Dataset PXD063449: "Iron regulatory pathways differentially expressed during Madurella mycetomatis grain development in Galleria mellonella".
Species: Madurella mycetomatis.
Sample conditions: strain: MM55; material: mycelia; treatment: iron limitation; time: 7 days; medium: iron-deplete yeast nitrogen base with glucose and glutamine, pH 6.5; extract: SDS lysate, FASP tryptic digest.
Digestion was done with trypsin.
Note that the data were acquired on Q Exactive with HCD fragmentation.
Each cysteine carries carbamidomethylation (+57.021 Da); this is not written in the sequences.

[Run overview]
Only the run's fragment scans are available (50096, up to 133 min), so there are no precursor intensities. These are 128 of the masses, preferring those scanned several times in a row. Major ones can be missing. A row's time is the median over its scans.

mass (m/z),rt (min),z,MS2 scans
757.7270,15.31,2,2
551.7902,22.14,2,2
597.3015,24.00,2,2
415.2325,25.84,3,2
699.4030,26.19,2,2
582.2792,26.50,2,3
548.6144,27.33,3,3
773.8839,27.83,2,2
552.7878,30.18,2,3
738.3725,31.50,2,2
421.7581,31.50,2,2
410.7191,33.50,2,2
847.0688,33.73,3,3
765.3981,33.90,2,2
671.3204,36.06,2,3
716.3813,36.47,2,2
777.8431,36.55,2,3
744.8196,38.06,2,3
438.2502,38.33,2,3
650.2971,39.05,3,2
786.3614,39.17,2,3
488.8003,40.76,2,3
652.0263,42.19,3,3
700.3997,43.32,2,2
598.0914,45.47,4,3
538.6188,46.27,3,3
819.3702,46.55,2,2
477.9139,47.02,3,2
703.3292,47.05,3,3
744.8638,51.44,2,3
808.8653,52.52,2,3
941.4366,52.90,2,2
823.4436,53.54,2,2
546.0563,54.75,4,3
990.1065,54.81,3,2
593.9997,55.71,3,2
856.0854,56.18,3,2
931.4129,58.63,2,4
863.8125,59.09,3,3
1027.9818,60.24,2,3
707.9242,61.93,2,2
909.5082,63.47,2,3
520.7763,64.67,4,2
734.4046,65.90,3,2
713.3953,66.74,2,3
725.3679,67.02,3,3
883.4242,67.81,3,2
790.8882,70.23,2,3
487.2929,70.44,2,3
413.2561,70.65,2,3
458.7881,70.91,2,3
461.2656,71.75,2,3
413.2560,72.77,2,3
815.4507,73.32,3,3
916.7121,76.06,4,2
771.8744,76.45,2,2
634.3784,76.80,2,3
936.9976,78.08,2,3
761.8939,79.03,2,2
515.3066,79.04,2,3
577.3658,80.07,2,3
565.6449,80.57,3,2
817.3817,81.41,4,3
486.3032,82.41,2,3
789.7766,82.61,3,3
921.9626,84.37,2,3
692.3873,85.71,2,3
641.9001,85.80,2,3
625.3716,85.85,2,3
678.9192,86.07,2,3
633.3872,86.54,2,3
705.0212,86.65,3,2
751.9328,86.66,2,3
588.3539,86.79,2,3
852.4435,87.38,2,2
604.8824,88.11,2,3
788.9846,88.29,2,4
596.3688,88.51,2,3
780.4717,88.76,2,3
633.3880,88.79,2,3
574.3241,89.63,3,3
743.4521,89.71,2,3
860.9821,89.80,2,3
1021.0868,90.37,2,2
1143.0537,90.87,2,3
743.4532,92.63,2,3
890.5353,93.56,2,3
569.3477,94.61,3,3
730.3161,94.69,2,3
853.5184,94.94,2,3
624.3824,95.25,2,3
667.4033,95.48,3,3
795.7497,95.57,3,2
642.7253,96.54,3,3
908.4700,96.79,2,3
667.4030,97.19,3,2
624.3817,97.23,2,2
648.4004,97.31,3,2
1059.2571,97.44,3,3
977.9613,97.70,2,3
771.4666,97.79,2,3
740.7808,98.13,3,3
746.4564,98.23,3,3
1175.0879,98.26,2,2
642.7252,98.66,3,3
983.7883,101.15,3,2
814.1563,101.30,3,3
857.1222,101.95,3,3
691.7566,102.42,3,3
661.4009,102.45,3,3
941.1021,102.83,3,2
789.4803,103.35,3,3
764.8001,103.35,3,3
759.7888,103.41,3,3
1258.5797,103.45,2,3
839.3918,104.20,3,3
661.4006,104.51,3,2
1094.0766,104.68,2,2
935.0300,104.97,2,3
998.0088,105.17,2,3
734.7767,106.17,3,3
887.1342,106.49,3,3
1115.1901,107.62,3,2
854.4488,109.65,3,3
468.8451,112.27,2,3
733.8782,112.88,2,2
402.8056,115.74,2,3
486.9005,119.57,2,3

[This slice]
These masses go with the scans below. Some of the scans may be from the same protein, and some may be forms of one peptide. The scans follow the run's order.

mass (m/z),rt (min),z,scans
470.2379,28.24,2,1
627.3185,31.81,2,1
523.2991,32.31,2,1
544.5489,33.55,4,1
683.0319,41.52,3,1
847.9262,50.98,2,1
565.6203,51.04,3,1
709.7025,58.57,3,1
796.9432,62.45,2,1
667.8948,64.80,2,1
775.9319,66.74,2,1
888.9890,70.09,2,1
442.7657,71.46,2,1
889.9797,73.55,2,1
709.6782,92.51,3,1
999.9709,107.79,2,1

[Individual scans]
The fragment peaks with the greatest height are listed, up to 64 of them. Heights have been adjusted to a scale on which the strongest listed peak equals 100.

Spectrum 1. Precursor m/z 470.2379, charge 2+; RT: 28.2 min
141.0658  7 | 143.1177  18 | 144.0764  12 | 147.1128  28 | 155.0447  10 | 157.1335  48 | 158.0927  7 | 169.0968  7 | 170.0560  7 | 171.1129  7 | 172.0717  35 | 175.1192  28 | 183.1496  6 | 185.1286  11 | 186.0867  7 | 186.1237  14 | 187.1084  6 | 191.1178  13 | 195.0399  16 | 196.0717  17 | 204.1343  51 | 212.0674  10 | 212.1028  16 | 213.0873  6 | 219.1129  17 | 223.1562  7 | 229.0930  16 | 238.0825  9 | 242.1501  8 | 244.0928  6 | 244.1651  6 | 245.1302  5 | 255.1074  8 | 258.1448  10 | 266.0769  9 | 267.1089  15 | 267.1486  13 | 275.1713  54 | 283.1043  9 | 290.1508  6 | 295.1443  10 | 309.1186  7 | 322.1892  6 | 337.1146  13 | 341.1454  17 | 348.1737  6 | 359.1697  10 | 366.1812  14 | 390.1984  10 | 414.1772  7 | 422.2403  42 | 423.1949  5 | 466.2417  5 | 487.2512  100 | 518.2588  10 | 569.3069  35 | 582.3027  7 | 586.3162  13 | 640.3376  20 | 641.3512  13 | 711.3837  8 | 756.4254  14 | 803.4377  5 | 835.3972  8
Peak identities:
a2 144.0764
y1 147.1128
b2-NH3 155.0447
b2 172.0717
internal GGA 186.0867
y2-H2O 186.1237
y2-NH3 187.1084
y2 204.1343
b3-NH3 212.0674
b3 229.0930
y3-NH3 258.1448
y3 275.1713
b4-NH3 283.1043
internal AAF 290.1508
internal AFF 366.1812
y4 422.2403
y5 569.3069
y7 711.3837
Leading candidate: NGGAAFFAGK 0.99

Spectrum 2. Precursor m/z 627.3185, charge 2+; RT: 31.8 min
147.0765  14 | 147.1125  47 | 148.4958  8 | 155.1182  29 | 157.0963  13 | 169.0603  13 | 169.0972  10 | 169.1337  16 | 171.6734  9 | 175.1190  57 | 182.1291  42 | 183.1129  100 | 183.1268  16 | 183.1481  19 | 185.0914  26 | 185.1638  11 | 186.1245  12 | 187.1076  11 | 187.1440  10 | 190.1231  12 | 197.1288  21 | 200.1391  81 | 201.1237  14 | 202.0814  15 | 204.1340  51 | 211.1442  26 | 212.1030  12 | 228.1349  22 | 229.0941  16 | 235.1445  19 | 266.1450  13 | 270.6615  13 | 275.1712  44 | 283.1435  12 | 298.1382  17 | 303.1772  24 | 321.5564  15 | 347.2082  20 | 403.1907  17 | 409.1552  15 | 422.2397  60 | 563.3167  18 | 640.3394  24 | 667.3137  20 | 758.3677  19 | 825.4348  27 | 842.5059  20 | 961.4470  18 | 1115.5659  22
Compared with scan 1, this peptide measures about 314.16 Da heavier. Shared peaks include that scan's y1, y2, y3 and y4.
Peak identities:
y1 147.1125
y2-H2O 186.1245
y2-NH3 187.1076
a2 200.1391
y2 204.1340
b2 228.1349
internal NGG 229.0941
y3 275.1712
b3-NH3 298.1382
y4 422.2397
y6 640.3394
b8-H2O 667.3137
b10-H2O 961.4470
Leading candidate: QVSNGGAAFFAGK 0.99

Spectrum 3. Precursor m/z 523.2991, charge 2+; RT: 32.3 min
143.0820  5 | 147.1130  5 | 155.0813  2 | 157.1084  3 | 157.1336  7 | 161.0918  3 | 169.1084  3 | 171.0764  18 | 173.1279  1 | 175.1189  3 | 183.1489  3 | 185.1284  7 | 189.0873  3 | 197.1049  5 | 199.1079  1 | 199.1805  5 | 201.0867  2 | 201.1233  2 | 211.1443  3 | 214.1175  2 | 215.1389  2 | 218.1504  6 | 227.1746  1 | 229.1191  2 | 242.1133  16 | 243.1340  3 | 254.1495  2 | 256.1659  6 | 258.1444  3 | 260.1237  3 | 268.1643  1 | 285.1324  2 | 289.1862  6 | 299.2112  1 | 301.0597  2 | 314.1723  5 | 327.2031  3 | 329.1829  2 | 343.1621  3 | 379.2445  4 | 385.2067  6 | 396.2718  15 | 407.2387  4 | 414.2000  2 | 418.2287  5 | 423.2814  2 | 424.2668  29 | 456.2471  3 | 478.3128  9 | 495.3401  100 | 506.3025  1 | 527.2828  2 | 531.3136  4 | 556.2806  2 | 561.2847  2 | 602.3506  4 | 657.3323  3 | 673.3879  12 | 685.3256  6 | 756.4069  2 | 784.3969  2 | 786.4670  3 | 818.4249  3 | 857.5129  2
Peak identities:
y1 147.1130
a2 161.0918
b2-H2O 171.0764
b2 189.0873
y2-NH3 201.1233
y2 218.1504
b3-H2O 242.1133
internal AIA 256.1659
b3 260.1237
y3 289.1862
internal ALE 314.1723
internal AIAA 327.2031
internal AALE 385.2067
y4 418.2287
y5 531.3136
y6 602.3506
y7 673.3879
y8 786.4670
y9 857.5129
Leading candidate: STAIAALEAAK 0.99

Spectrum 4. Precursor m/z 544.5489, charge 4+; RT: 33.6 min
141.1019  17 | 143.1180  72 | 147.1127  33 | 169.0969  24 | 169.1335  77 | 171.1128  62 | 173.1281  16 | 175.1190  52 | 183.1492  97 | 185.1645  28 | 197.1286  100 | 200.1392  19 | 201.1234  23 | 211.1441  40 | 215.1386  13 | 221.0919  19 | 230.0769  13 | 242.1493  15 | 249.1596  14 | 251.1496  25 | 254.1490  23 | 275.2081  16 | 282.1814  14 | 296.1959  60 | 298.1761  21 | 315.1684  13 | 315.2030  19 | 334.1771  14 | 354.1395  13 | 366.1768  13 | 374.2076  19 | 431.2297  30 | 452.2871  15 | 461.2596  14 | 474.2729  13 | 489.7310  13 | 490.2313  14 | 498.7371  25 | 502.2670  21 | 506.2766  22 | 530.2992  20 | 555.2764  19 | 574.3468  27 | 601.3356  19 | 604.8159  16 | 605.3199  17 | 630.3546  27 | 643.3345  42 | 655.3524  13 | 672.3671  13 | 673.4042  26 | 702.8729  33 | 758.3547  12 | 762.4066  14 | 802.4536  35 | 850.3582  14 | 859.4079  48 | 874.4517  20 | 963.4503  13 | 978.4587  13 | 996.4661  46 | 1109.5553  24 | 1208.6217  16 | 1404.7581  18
Peak identities:
a2 143.1180
y1 147.1127
b2 171.1128
b3 242.1493
internal GVP 254.1490
y2 275.2081
internal API 282.1814
internal VPV 296.1959
internal IYG 334.1771
internal HTD 354.1395
internal PIY 374.2076
internal PIYG 431.2297
b5 452.2871
y8-H2O²⁺ 489.7310
y8-H2O²⁺ isotope 490.2313
y8²⁺ 498.7371
y4 506.2766
internal PIYGV 530.2992
y9²⁺ 555.2764
y10²⁺ 604.8159
y10²⁺ isotope 605.3199
y5 643.3345
b7 672.3671
y12²⁺ 702.8729
y6 758.3547
y7 859.4079
y8-H2O 978.4587
y8 996.4661
y9 1109.5553
y10 1208.6217
Leading candidate: AVAPIYGVPVVLHTDHCAKK 0.99

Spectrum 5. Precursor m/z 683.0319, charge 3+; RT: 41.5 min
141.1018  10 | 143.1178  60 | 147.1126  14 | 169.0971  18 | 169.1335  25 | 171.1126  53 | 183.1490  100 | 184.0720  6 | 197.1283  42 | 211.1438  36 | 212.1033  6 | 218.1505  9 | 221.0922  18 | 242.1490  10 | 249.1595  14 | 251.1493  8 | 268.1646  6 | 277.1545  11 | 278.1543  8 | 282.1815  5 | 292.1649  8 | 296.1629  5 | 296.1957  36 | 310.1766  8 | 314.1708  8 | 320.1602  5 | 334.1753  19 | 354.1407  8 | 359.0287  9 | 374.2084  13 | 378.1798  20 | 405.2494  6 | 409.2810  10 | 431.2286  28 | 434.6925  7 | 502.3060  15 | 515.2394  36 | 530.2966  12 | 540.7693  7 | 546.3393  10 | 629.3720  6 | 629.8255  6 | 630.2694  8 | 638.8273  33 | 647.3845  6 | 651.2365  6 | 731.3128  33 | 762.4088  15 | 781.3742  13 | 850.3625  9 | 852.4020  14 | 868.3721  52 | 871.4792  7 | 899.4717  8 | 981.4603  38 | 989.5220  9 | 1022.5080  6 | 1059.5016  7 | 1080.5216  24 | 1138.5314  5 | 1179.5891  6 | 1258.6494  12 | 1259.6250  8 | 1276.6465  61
Against scan 4, the neutral mass is about 128.09 Da lighter. Recurring here: scan 4's b2, b3 and y1. Shifted by that mass: scan 4's y4 to 378.1798 (y3 here), y5 to 515.2394 (y4 here), y6 to 630.2694 (y5 here), y7 to 731.3128 (y6 here), y8 to 868.3721 (y7 here).
Peak identities:
internal AP-CO 141.1018
a2 143.1178
y1 147.1126
internal AP 169.0971
internal VP-CO 169.1335
b2 171.1126
internal PI-CO 183.1490
internal VP 197.1283
internal PI 211.1438
y2 218.1505
internal YG 221.0922
b3 242.1490
internal IY-CO 249.1595
internal LH 251.1493
internal VAP 268.1646
internal IY 277.1545
internal API 282.1815
internal VPV 296.1957
internal YGV 320.1602
internal IYG 334.1753
internal HTD 354.1407
internal PIY 374.2084
y3 378.1798
internal PVVL 409.2810
internal PIYG 431.2286
y7²⁺ 434.6925
y4 515.2394
internal PIYGV 530.2966
y9²⁺ 540.7693
internal PVVLH 546.3393
y11-H2O²⁺ 629.8255
y5 630.2694
y11²⁺ 638.8273
internal PVVLHT 647.3845
y6 731.3128
y7-H2O 850.3625
y7 868.3721
y8 981.4603
y9 1080.5216
y10 1179.5891
y11-H2O 1258.6494
y11-NH3 1259.6250
y11 1276.6465
Leading candidate: AVAPIYGVPVVLHTDHCAK 0.99

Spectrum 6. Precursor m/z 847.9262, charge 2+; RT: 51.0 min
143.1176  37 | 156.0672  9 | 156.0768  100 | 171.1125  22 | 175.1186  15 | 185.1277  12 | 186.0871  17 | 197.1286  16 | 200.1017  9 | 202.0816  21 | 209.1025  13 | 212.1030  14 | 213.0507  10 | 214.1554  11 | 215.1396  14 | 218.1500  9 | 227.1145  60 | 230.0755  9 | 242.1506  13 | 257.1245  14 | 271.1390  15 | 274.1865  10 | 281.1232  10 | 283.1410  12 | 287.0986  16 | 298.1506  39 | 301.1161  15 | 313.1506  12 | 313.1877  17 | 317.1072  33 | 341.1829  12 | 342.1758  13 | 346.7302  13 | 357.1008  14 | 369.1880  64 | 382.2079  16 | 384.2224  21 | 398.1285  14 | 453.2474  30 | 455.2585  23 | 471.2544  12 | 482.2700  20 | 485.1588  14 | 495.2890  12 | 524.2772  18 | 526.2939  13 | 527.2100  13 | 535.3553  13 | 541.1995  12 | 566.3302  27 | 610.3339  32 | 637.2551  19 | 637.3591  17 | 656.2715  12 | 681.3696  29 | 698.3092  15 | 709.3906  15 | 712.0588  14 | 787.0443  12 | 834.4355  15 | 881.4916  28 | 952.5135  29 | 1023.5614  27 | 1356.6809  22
Peak identities:
a2 143.1176
y1 156.0768
b2 171.1125
internal AGA 200.1017
y2-H2O 209.1025
y2 227.1145
internal IAG 242.1506
internal GQA 257.1245
internal QAA 271.1390
internal NDG 287.0986
y3 298.1506
internal DGQ 301.1161
internal IAGA 313.1877
internal SND 317.1072
y4 369.1880
y5 482.2700
b6-NH3 527.2100
y7 610.3339
y8 681.3696
y10 881.4916
y11 952.5135
y12 1023.5614
Leading candidate: GISNDGQAASIAGAIAAAH 0.99

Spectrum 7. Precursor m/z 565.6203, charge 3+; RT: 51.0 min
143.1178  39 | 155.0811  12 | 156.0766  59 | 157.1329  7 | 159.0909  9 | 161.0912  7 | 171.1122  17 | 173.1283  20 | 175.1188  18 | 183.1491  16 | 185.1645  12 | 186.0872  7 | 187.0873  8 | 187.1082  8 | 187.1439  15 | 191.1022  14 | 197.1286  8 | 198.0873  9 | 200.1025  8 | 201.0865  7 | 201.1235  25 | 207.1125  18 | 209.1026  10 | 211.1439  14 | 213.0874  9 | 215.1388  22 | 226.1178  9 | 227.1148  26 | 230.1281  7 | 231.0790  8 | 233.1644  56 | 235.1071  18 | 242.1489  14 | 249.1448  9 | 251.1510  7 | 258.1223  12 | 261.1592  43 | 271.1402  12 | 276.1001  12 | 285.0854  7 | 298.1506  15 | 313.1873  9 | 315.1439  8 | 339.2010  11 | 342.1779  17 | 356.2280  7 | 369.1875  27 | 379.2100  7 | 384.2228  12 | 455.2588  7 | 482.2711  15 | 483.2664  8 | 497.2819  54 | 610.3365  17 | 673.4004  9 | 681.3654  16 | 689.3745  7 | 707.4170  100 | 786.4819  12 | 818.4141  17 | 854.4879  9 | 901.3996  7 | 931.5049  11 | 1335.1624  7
The same neutral mass as scan 6, at another charge and at about the same time. Recurring here: that scan's b2, y1, y2, y3, y4, y5 and y8.
Peak identities:
a2 143.1178
y1 156.0766
b2 171.1122
internal AGA 200.1025
y2-H2O 209.1026
y2 227.1148
internal IAG 242.1489
internal QAA 271.1402
y3 298.1506
internal IAGA 313.1873
y4 369.1875
y5 482.2711
y8 681.3654
b10 901.3996
Leading candidate: GISNDGQAASIAGAIAAAH 0.99

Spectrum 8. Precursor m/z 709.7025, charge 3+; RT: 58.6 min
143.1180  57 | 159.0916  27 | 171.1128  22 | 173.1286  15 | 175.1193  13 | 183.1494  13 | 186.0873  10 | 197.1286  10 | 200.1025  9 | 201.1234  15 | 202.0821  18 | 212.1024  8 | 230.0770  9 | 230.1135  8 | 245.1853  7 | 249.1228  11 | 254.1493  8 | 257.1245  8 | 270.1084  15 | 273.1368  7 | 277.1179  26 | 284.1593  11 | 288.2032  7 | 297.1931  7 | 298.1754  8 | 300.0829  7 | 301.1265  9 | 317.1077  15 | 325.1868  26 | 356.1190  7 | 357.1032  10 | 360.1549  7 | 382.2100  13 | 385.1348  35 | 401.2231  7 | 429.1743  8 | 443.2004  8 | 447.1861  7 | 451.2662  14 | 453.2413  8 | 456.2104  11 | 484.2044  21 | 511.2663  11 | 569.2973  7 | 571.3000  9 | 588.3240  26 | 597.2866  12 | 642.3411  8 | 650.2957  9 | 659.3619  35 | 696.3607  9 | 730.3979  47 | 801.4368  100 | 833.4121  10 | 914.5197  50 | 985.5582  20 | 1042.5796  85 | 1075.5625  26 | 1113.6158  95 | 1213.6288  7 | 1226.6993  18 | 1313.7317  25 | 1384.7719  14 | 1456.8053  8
Compared with scan 7, this peptide measures about 432.25 Da heavier. The peaks in common include that scan's b2. Shifted by that mass: scan 7's y1 to 588.3240 (y4 here), y2 to 659.3619 (y5 here), y3 to 730.3979 (y6 here), y4 to 801.4368 (y7 here), y5 to 914.5197 (y8 here).
Peak identities:
a2 143.1180
b2 171.1128
internal IS-CO 173.1286
y1 175.1193
internal GQ 186.0873
internal QA 200.1025
internal IS 201.1234
internal SN 202.0821
internal AAS-H2O 212.1024
internal ND 230.0770
internal AAS 230.1135
internal GQA 257.1245
y2 288.2032
internal SND 317.1077
y7²⁺ 401.2231
internal AAHY 443.2004
y3 451.2662
y4-NH3 571.3000
y4 588.3240
y5-NH3 642.3411
y5 659.3619
y6 730.3979
y7 801.4368
y8 914.5197
y9 985.5582
y10 1042.5796
y11 1113.6158
y12 1226.6993
y13 1313.7317
y14 1384.7719
Leading candidate: GISNDGQAASIAGAIAAAHYIR 0.99

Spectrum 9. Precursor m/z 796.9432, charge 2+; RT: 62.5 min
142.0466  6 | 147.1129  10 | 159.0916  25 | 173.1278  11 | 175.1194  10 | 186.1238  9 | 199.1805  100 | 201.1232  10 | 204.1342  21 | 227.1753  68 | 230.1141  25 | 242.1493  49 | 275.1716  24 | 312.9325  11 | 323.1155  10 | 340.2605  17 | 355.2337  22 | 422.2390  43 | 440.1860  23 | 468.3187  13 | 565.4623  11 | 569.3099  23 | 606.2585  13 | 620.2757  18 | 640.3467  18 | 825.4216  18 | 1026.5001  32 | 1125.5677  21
Against scan 2, this peptide measures about 339.25 Da heavier. The peaks in common include scan 2's y1, y2, y3, y4 and y6.
Peak identities:
y1 147.1129
y2-H2O 186.1238
a2 199.1805
y2 204.1342
b2 227.1753
internal LQ 242.1493
y3 275.1716
b3 340.2605
internal ILQ 355.2337
y4 422.2390
b4 468.3187
y5 569.3099
y6 640.3467
y9 825.4216
y11 1026.5001
y12 1125.5677
Leading candidate: IILQVSNGGAAFFAGK 0.99

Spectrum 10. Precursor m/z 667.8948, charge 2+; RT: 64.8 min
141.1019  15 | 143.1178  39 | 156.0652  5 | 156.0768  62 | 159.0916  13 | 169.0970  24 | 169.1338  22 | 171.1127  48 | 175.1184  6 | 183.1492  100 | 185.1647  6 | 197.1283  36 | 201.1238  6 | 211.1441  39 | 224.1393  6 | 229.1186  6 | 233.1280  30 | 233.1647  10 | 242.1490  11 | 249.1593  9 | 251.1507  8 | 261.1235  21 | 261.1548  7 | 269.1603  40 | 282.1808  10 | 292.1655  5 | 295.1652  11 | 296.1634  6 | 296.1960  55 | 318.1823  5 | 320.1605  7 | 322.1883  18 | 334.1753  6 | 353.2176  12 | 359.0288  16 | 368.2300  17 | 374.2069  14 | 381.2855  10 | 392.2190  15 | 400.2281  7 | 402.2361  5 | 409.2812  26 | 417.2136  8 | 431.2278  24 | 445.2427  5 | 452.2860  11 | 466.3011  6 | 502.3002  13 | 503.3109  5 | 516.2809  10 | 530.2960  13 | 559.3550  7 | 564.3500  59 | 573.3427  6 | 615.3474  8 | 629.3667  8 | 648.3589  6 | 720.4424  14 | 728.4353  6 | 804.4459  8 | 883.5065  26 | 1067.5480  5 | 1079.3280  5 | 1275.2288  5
Compared with scan 5, this peptide measures about 712.30 Da lighter. The peaks in common include that scan's b2 and b3. Moved by the same mass: scan 5's y7 to 156.0768 (y1 here), y8 to 269.1603 (y2 here), y9 to 368.2300 (y3 here), y11 to 564.3500 (y5 here).
Peak identities:
a2 143.1178
y1 156.0768
b2 171.1127
b3-H2O 224.1393
b3 242.1490
y2-H2O 251.1507
y2 269.1603
internal API 282.1808
internal VPV 296.1960
internal YGV 320.1605
internal IYG 334.1753
internal GVPV 353.2176
y3 368.2300
internal PIY 374.2069
internal PVVL 409.2812
internal YGVP 417.2136
internal PIYG 431.2278
internal APIY 445.2427
b5 452.2860
internal PIYGV 530.2960
y5 564.3500
b6 615.3474
y7 720.4424
y8 883.5065
Leading candidate: AVAPIYGVPVVLH 0.99

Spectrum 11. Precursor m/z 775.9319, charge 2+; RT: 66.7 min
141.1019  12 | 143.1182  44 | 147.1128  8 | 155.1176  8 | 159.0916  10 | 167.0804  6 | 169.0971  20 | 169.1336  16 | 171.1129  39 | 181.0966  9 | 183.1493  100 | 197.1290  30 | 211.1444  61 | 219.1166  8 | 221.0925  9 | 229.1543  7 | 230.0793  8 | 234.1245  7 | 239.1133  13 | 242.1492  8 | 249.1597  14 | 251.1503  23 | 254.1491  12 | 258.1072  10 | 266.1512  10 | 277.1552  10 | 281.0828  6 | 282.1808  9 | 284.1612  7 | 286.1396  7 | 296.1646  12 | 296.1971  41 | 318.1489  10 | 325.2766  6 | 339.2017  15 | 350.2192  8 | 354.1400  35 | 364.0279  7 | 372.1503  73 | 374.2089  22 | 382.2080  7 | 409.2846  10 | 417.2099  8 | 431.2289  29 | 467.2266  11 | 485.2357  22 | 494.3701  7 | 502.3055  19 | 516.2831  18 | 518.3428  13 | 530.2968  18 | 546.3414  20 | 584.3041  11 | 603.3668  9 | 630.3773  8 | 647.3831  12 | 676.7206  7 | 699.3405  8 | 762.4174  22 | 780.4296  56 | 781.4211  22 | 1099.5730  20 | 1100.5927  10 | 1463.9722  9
Against scan 10, the neutral mass is about 216.07 Da heavier. The peaks in common include scan 10's b2 and b3. Shifted by that mass: that scan's y1 to 372.1503 (y3 here), y2 to 485.2357 (y4 here), y3 to 584.3041 (y5 here), y5 to 780.4296 (y7 here), y8 to 1099.5730 (y10 here).
Peak identities:
a2 143.1182
b2 171.1129
b3 242.1492
internal GVP 254.1491
internal API 282.1808
internal VPV 296.1971
b4 339.2017
internal VLH 350.2192
y3-H2O 354.1400
y3 372.1503
internal PIY 374.2089
internal YGVP 417.2099
internal PIYG 431.2289
y4-H2O 467.2266
y4 485.2357
internal PIYGV 530.2968
internal PVVLH 546.3414
y5 584.3041
internal PVVLHT 647.3831
y7-H2O 762.4174
y7 780.4296
y10 1099.5730
Leading candidate: AVAPIYGVPVVLHTD 0.99

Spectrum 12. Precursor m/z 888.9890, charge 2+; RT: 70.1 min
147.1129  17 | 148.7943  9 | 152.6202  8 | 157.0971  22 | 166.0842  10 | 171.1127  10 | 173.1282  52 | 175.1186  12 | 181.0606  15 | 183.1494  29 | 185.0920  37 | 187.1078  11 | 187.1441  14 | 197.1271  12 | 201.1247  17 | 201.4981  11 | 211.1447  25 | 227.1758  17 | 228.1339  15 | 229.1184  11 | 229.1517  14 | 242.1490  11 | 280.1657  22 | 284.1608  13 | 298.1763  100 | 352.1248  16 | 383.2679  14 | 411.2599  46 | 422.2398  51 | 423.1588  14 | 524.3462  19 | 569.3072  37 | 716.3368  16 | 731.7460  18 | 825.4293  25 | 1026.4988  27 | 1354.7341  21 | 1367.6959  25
Relative to scan 9, this peptide measures about 184.09 Da heavier. The peaks in common include scan 9's y1, y4, y5, y9 and y11. Shifted by that mass: that scan's b2 to 411.2599 (b4 here), b3 to 524.3462 (b5 here).
Peak identities:
y1 147.1129
a2 157.0971
internal PI-CO 183.1494
b2 185.0920
y2-NH3 187.1078
internal PI 211.1447
internal II 227.1758
internal QV 228.1339
internal LQ 242.1490
b3-H2O 280.1657
b3 298.1763
a4 383.2679
b4 411.2599
y4 422.2398
b5 524.3462
y5 569.3072
y9 825.4293
y11 1026.4988
Leading candidate: SPIILQVSNGGAAFFAGK 0.99

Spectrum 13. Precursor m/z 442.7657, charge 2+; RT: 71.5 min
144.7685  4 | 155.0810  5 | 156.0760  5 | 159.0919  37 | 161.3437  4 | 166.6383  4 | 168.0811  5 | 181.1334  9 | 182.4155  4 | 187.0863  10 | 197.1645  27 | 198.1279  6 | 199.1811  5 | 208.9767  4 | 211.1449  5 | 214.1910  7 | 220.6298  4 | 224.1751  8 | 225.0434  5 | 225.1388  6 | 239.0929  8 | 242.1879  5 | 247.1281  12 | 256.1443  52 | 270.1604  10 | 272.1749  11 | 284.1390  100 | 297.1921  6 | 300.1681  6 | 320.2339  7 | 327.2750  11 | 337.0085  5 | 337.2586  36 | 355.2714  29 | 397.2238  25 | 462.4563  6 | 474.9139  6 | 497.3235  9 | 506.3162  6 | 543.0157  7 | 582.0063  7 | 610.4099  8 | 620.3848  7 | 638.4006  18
Peak identities:
W immonium 159.0919
a2 214.1910
b2-H2O 224.1751
b2 242.1879
y2 247.1281
a3 327.2750
b3-H2O 337.2586
b3 355.2714
internal LPW 397.2238
a5 610.4099
b5-H2O 620.3848
b5 638.4006
Leading candidate: KLLPWLD 0.60

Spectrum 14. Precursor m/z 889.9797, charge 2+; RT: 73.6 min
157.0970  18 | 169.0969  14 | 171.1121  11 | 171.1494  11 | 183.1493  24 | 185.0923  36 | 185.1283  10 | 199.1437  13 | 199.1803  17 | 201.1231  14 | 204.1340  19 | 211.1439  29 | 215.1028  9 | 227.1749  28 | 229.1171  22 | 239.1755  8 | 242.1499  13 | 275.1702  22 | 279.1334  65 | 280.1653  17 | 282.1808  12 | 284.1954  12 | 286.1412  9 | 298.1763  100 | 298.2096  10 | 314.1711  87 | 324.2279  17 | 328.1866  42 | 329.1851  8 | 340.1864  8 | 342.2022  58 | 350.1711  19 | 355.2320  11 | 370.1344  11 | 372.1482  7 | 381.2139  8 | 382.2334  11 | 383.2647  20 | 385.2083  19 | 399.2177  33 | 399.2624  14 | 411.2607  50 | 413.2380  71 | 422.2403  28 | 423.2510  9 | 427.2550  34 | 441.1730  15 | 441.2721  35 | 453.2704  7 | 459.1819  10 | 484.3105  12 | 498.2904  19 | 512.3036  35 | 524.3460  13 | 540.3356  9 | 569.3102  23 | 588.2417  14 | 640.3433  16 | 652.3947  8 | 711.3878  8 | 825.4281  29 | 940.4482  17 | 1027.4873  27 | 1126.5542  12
Peak identities:
a2 157.0970
b2 185.0923
y2 204.1340
y3 275.1702
b3-H2O 280.1653
b3 298.1763
internal PII 324.2279
internal ILQ 355.2320
a4 383.2647
b4 411.2607
y4 422.2403
b5 524.3460
y5 569.3102
y6 640.3433
b6 652.3947
y7 711.3878
y9 825.4281
y10 940.4482
y11 1027.4873
y12 1126.5542
Leading candidate: SPIILQVSN[+0.9840]GGAAFFAGK picked at isotope +1 0.90

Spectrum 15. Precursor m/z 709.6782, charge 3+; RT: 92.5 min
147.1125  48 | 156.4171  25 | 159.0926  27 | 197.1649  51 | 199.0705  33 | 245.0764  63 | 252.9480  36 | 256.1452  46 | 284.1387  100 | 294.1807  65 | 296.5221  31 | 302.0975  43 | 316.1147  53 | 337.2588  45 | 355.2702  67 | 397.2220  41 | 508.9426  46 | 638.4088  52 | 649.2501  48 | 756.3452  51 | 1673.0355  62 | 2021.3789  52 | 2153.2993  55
Peak identities:
y1 147.1125
W immonium 159.0926
y2 294.1807
internal DAD 302.0975
internal ADE 316.1147
b3-H2O 337.2588
b3 355.2702
internal LPW 397.2220
Leading candidate: KLLPWLDGMMDADEAFFK 0.90

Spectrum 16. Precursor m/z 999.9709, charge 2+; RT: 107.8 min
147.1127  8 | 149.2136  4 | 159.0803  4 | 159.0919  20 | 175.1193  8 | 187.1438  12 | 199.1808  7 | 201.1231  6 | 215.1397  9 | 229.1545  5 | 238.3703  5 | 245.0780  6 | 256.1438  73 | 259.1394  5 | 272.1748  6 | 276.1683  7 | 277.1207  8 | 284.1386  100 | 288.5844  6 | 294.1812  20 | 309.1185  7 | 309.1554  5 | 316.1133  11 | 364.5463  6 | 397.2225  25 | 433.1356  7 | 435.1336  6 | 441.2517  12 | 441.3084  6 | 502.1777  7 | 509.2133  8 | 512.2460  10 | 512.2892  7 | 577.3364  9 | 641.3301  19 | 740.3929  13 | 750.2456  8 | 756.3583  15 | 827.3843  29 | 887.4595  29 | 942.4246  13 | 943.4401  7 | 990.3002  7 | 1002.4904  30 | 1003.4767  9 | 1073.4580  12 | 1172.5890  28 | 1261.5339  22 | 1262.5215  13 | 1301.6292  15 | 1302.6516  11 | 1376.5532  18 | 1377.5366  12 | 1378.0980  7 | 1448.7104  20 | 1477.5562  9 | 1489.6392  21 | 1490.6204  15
Peak identities:
y1 147.1127
W immonium 159.0919
a2 199.1808
y2 294.1812
internal ADE 316.1133
internal LPW 397.2225
y3 441.2517
y4 512.2892
y5 641.3301
y6 756.3583
y7 827.3843
y8 942.4246
y16²⁺ 943.4401
y9 1073.4580
y11 1261.5339
y12 1376.5532
y13 1489.6392
Leading candidate: LLPWLDGMMDADEAFFK 0.99

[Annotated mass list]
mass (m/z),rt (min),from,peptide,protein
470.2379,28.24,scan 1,NGGAAFFAGK,Fructose-bisphosphate aldolase (G0Z837)
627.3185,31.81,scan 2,QVSNGGAAFFAGK,Fructose-bisphosphate aldolase (G0Z837)
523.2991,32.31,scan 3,STAIAALEAAK,Fructose-bisphosphate aldolase (G0Z837)
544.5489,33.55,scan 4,AVAPIYGVPVVLHTDHCAKK,Fructose-bisphosphate aldolase (G0Z837)
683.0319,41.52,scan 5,AVAPIYGVPVVLHTDHCAK,Fructose-bisphosphate aldolase (G0Z837)
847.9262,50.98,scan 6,GISNDGQAASIAGAIAAAH,Fructose-bisphosphate aldolase (G0Z837)
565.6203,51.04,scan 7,GISNDGQAASIAGAIAAAH,Fructose-bisphosphate aldolase (G0Z837)
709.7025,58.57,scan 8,GISNDGQAASIAGAIAAAHYIR,Fructose-bisphosphate aldolase (G0Z837)
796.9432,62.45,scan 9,IILQVSNGGAAFFAGK,Fructose-bisphosphate aldolase (G0Z837)
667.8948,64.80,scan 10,AVAPIYGVPVVLH,Fructose-bisphosphate aldolase (G0Z837)
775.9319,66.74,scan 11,AVAPIYGVPVVLHTD,Fructose-bisphosphate aldolase (G0Z837)
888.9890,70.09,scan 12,SPIILQVSNGGAAFFAGK,Fructose-bisphosphate aldolase (G0Z837)
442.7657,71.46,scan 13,KLLPWLD (uncertain),"Fructose-bisphosphate aldolase (G0Z837), if the peptide is right"
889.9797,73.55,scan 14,SPIILQVSN[+0.9840]GGAAFFAGK picked at isotope +1,Fructose-bisphosphate aldolase (G0Z837)
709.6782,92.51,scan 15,KLLPWLDGMMDADEAFFK,Fructose-bisphosphate aldolase (G0Z837)
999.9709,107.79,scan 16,LLPWLDGMMDADEAFFK,Fructose-bisphosphate aldolase (G0Z837)

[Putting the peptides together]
- Scans 1, 2, 3, 4, 5, 6, 7, 8, 9, 10, 11, 12, 14, 15 and 16: 13 peptides of Fructose-bisphosphate aldolase (MMYC01_201349, G0Z837). These scans cover residues 43-53 and 57-133 of its 363 residues. Scan 13 may belong here too.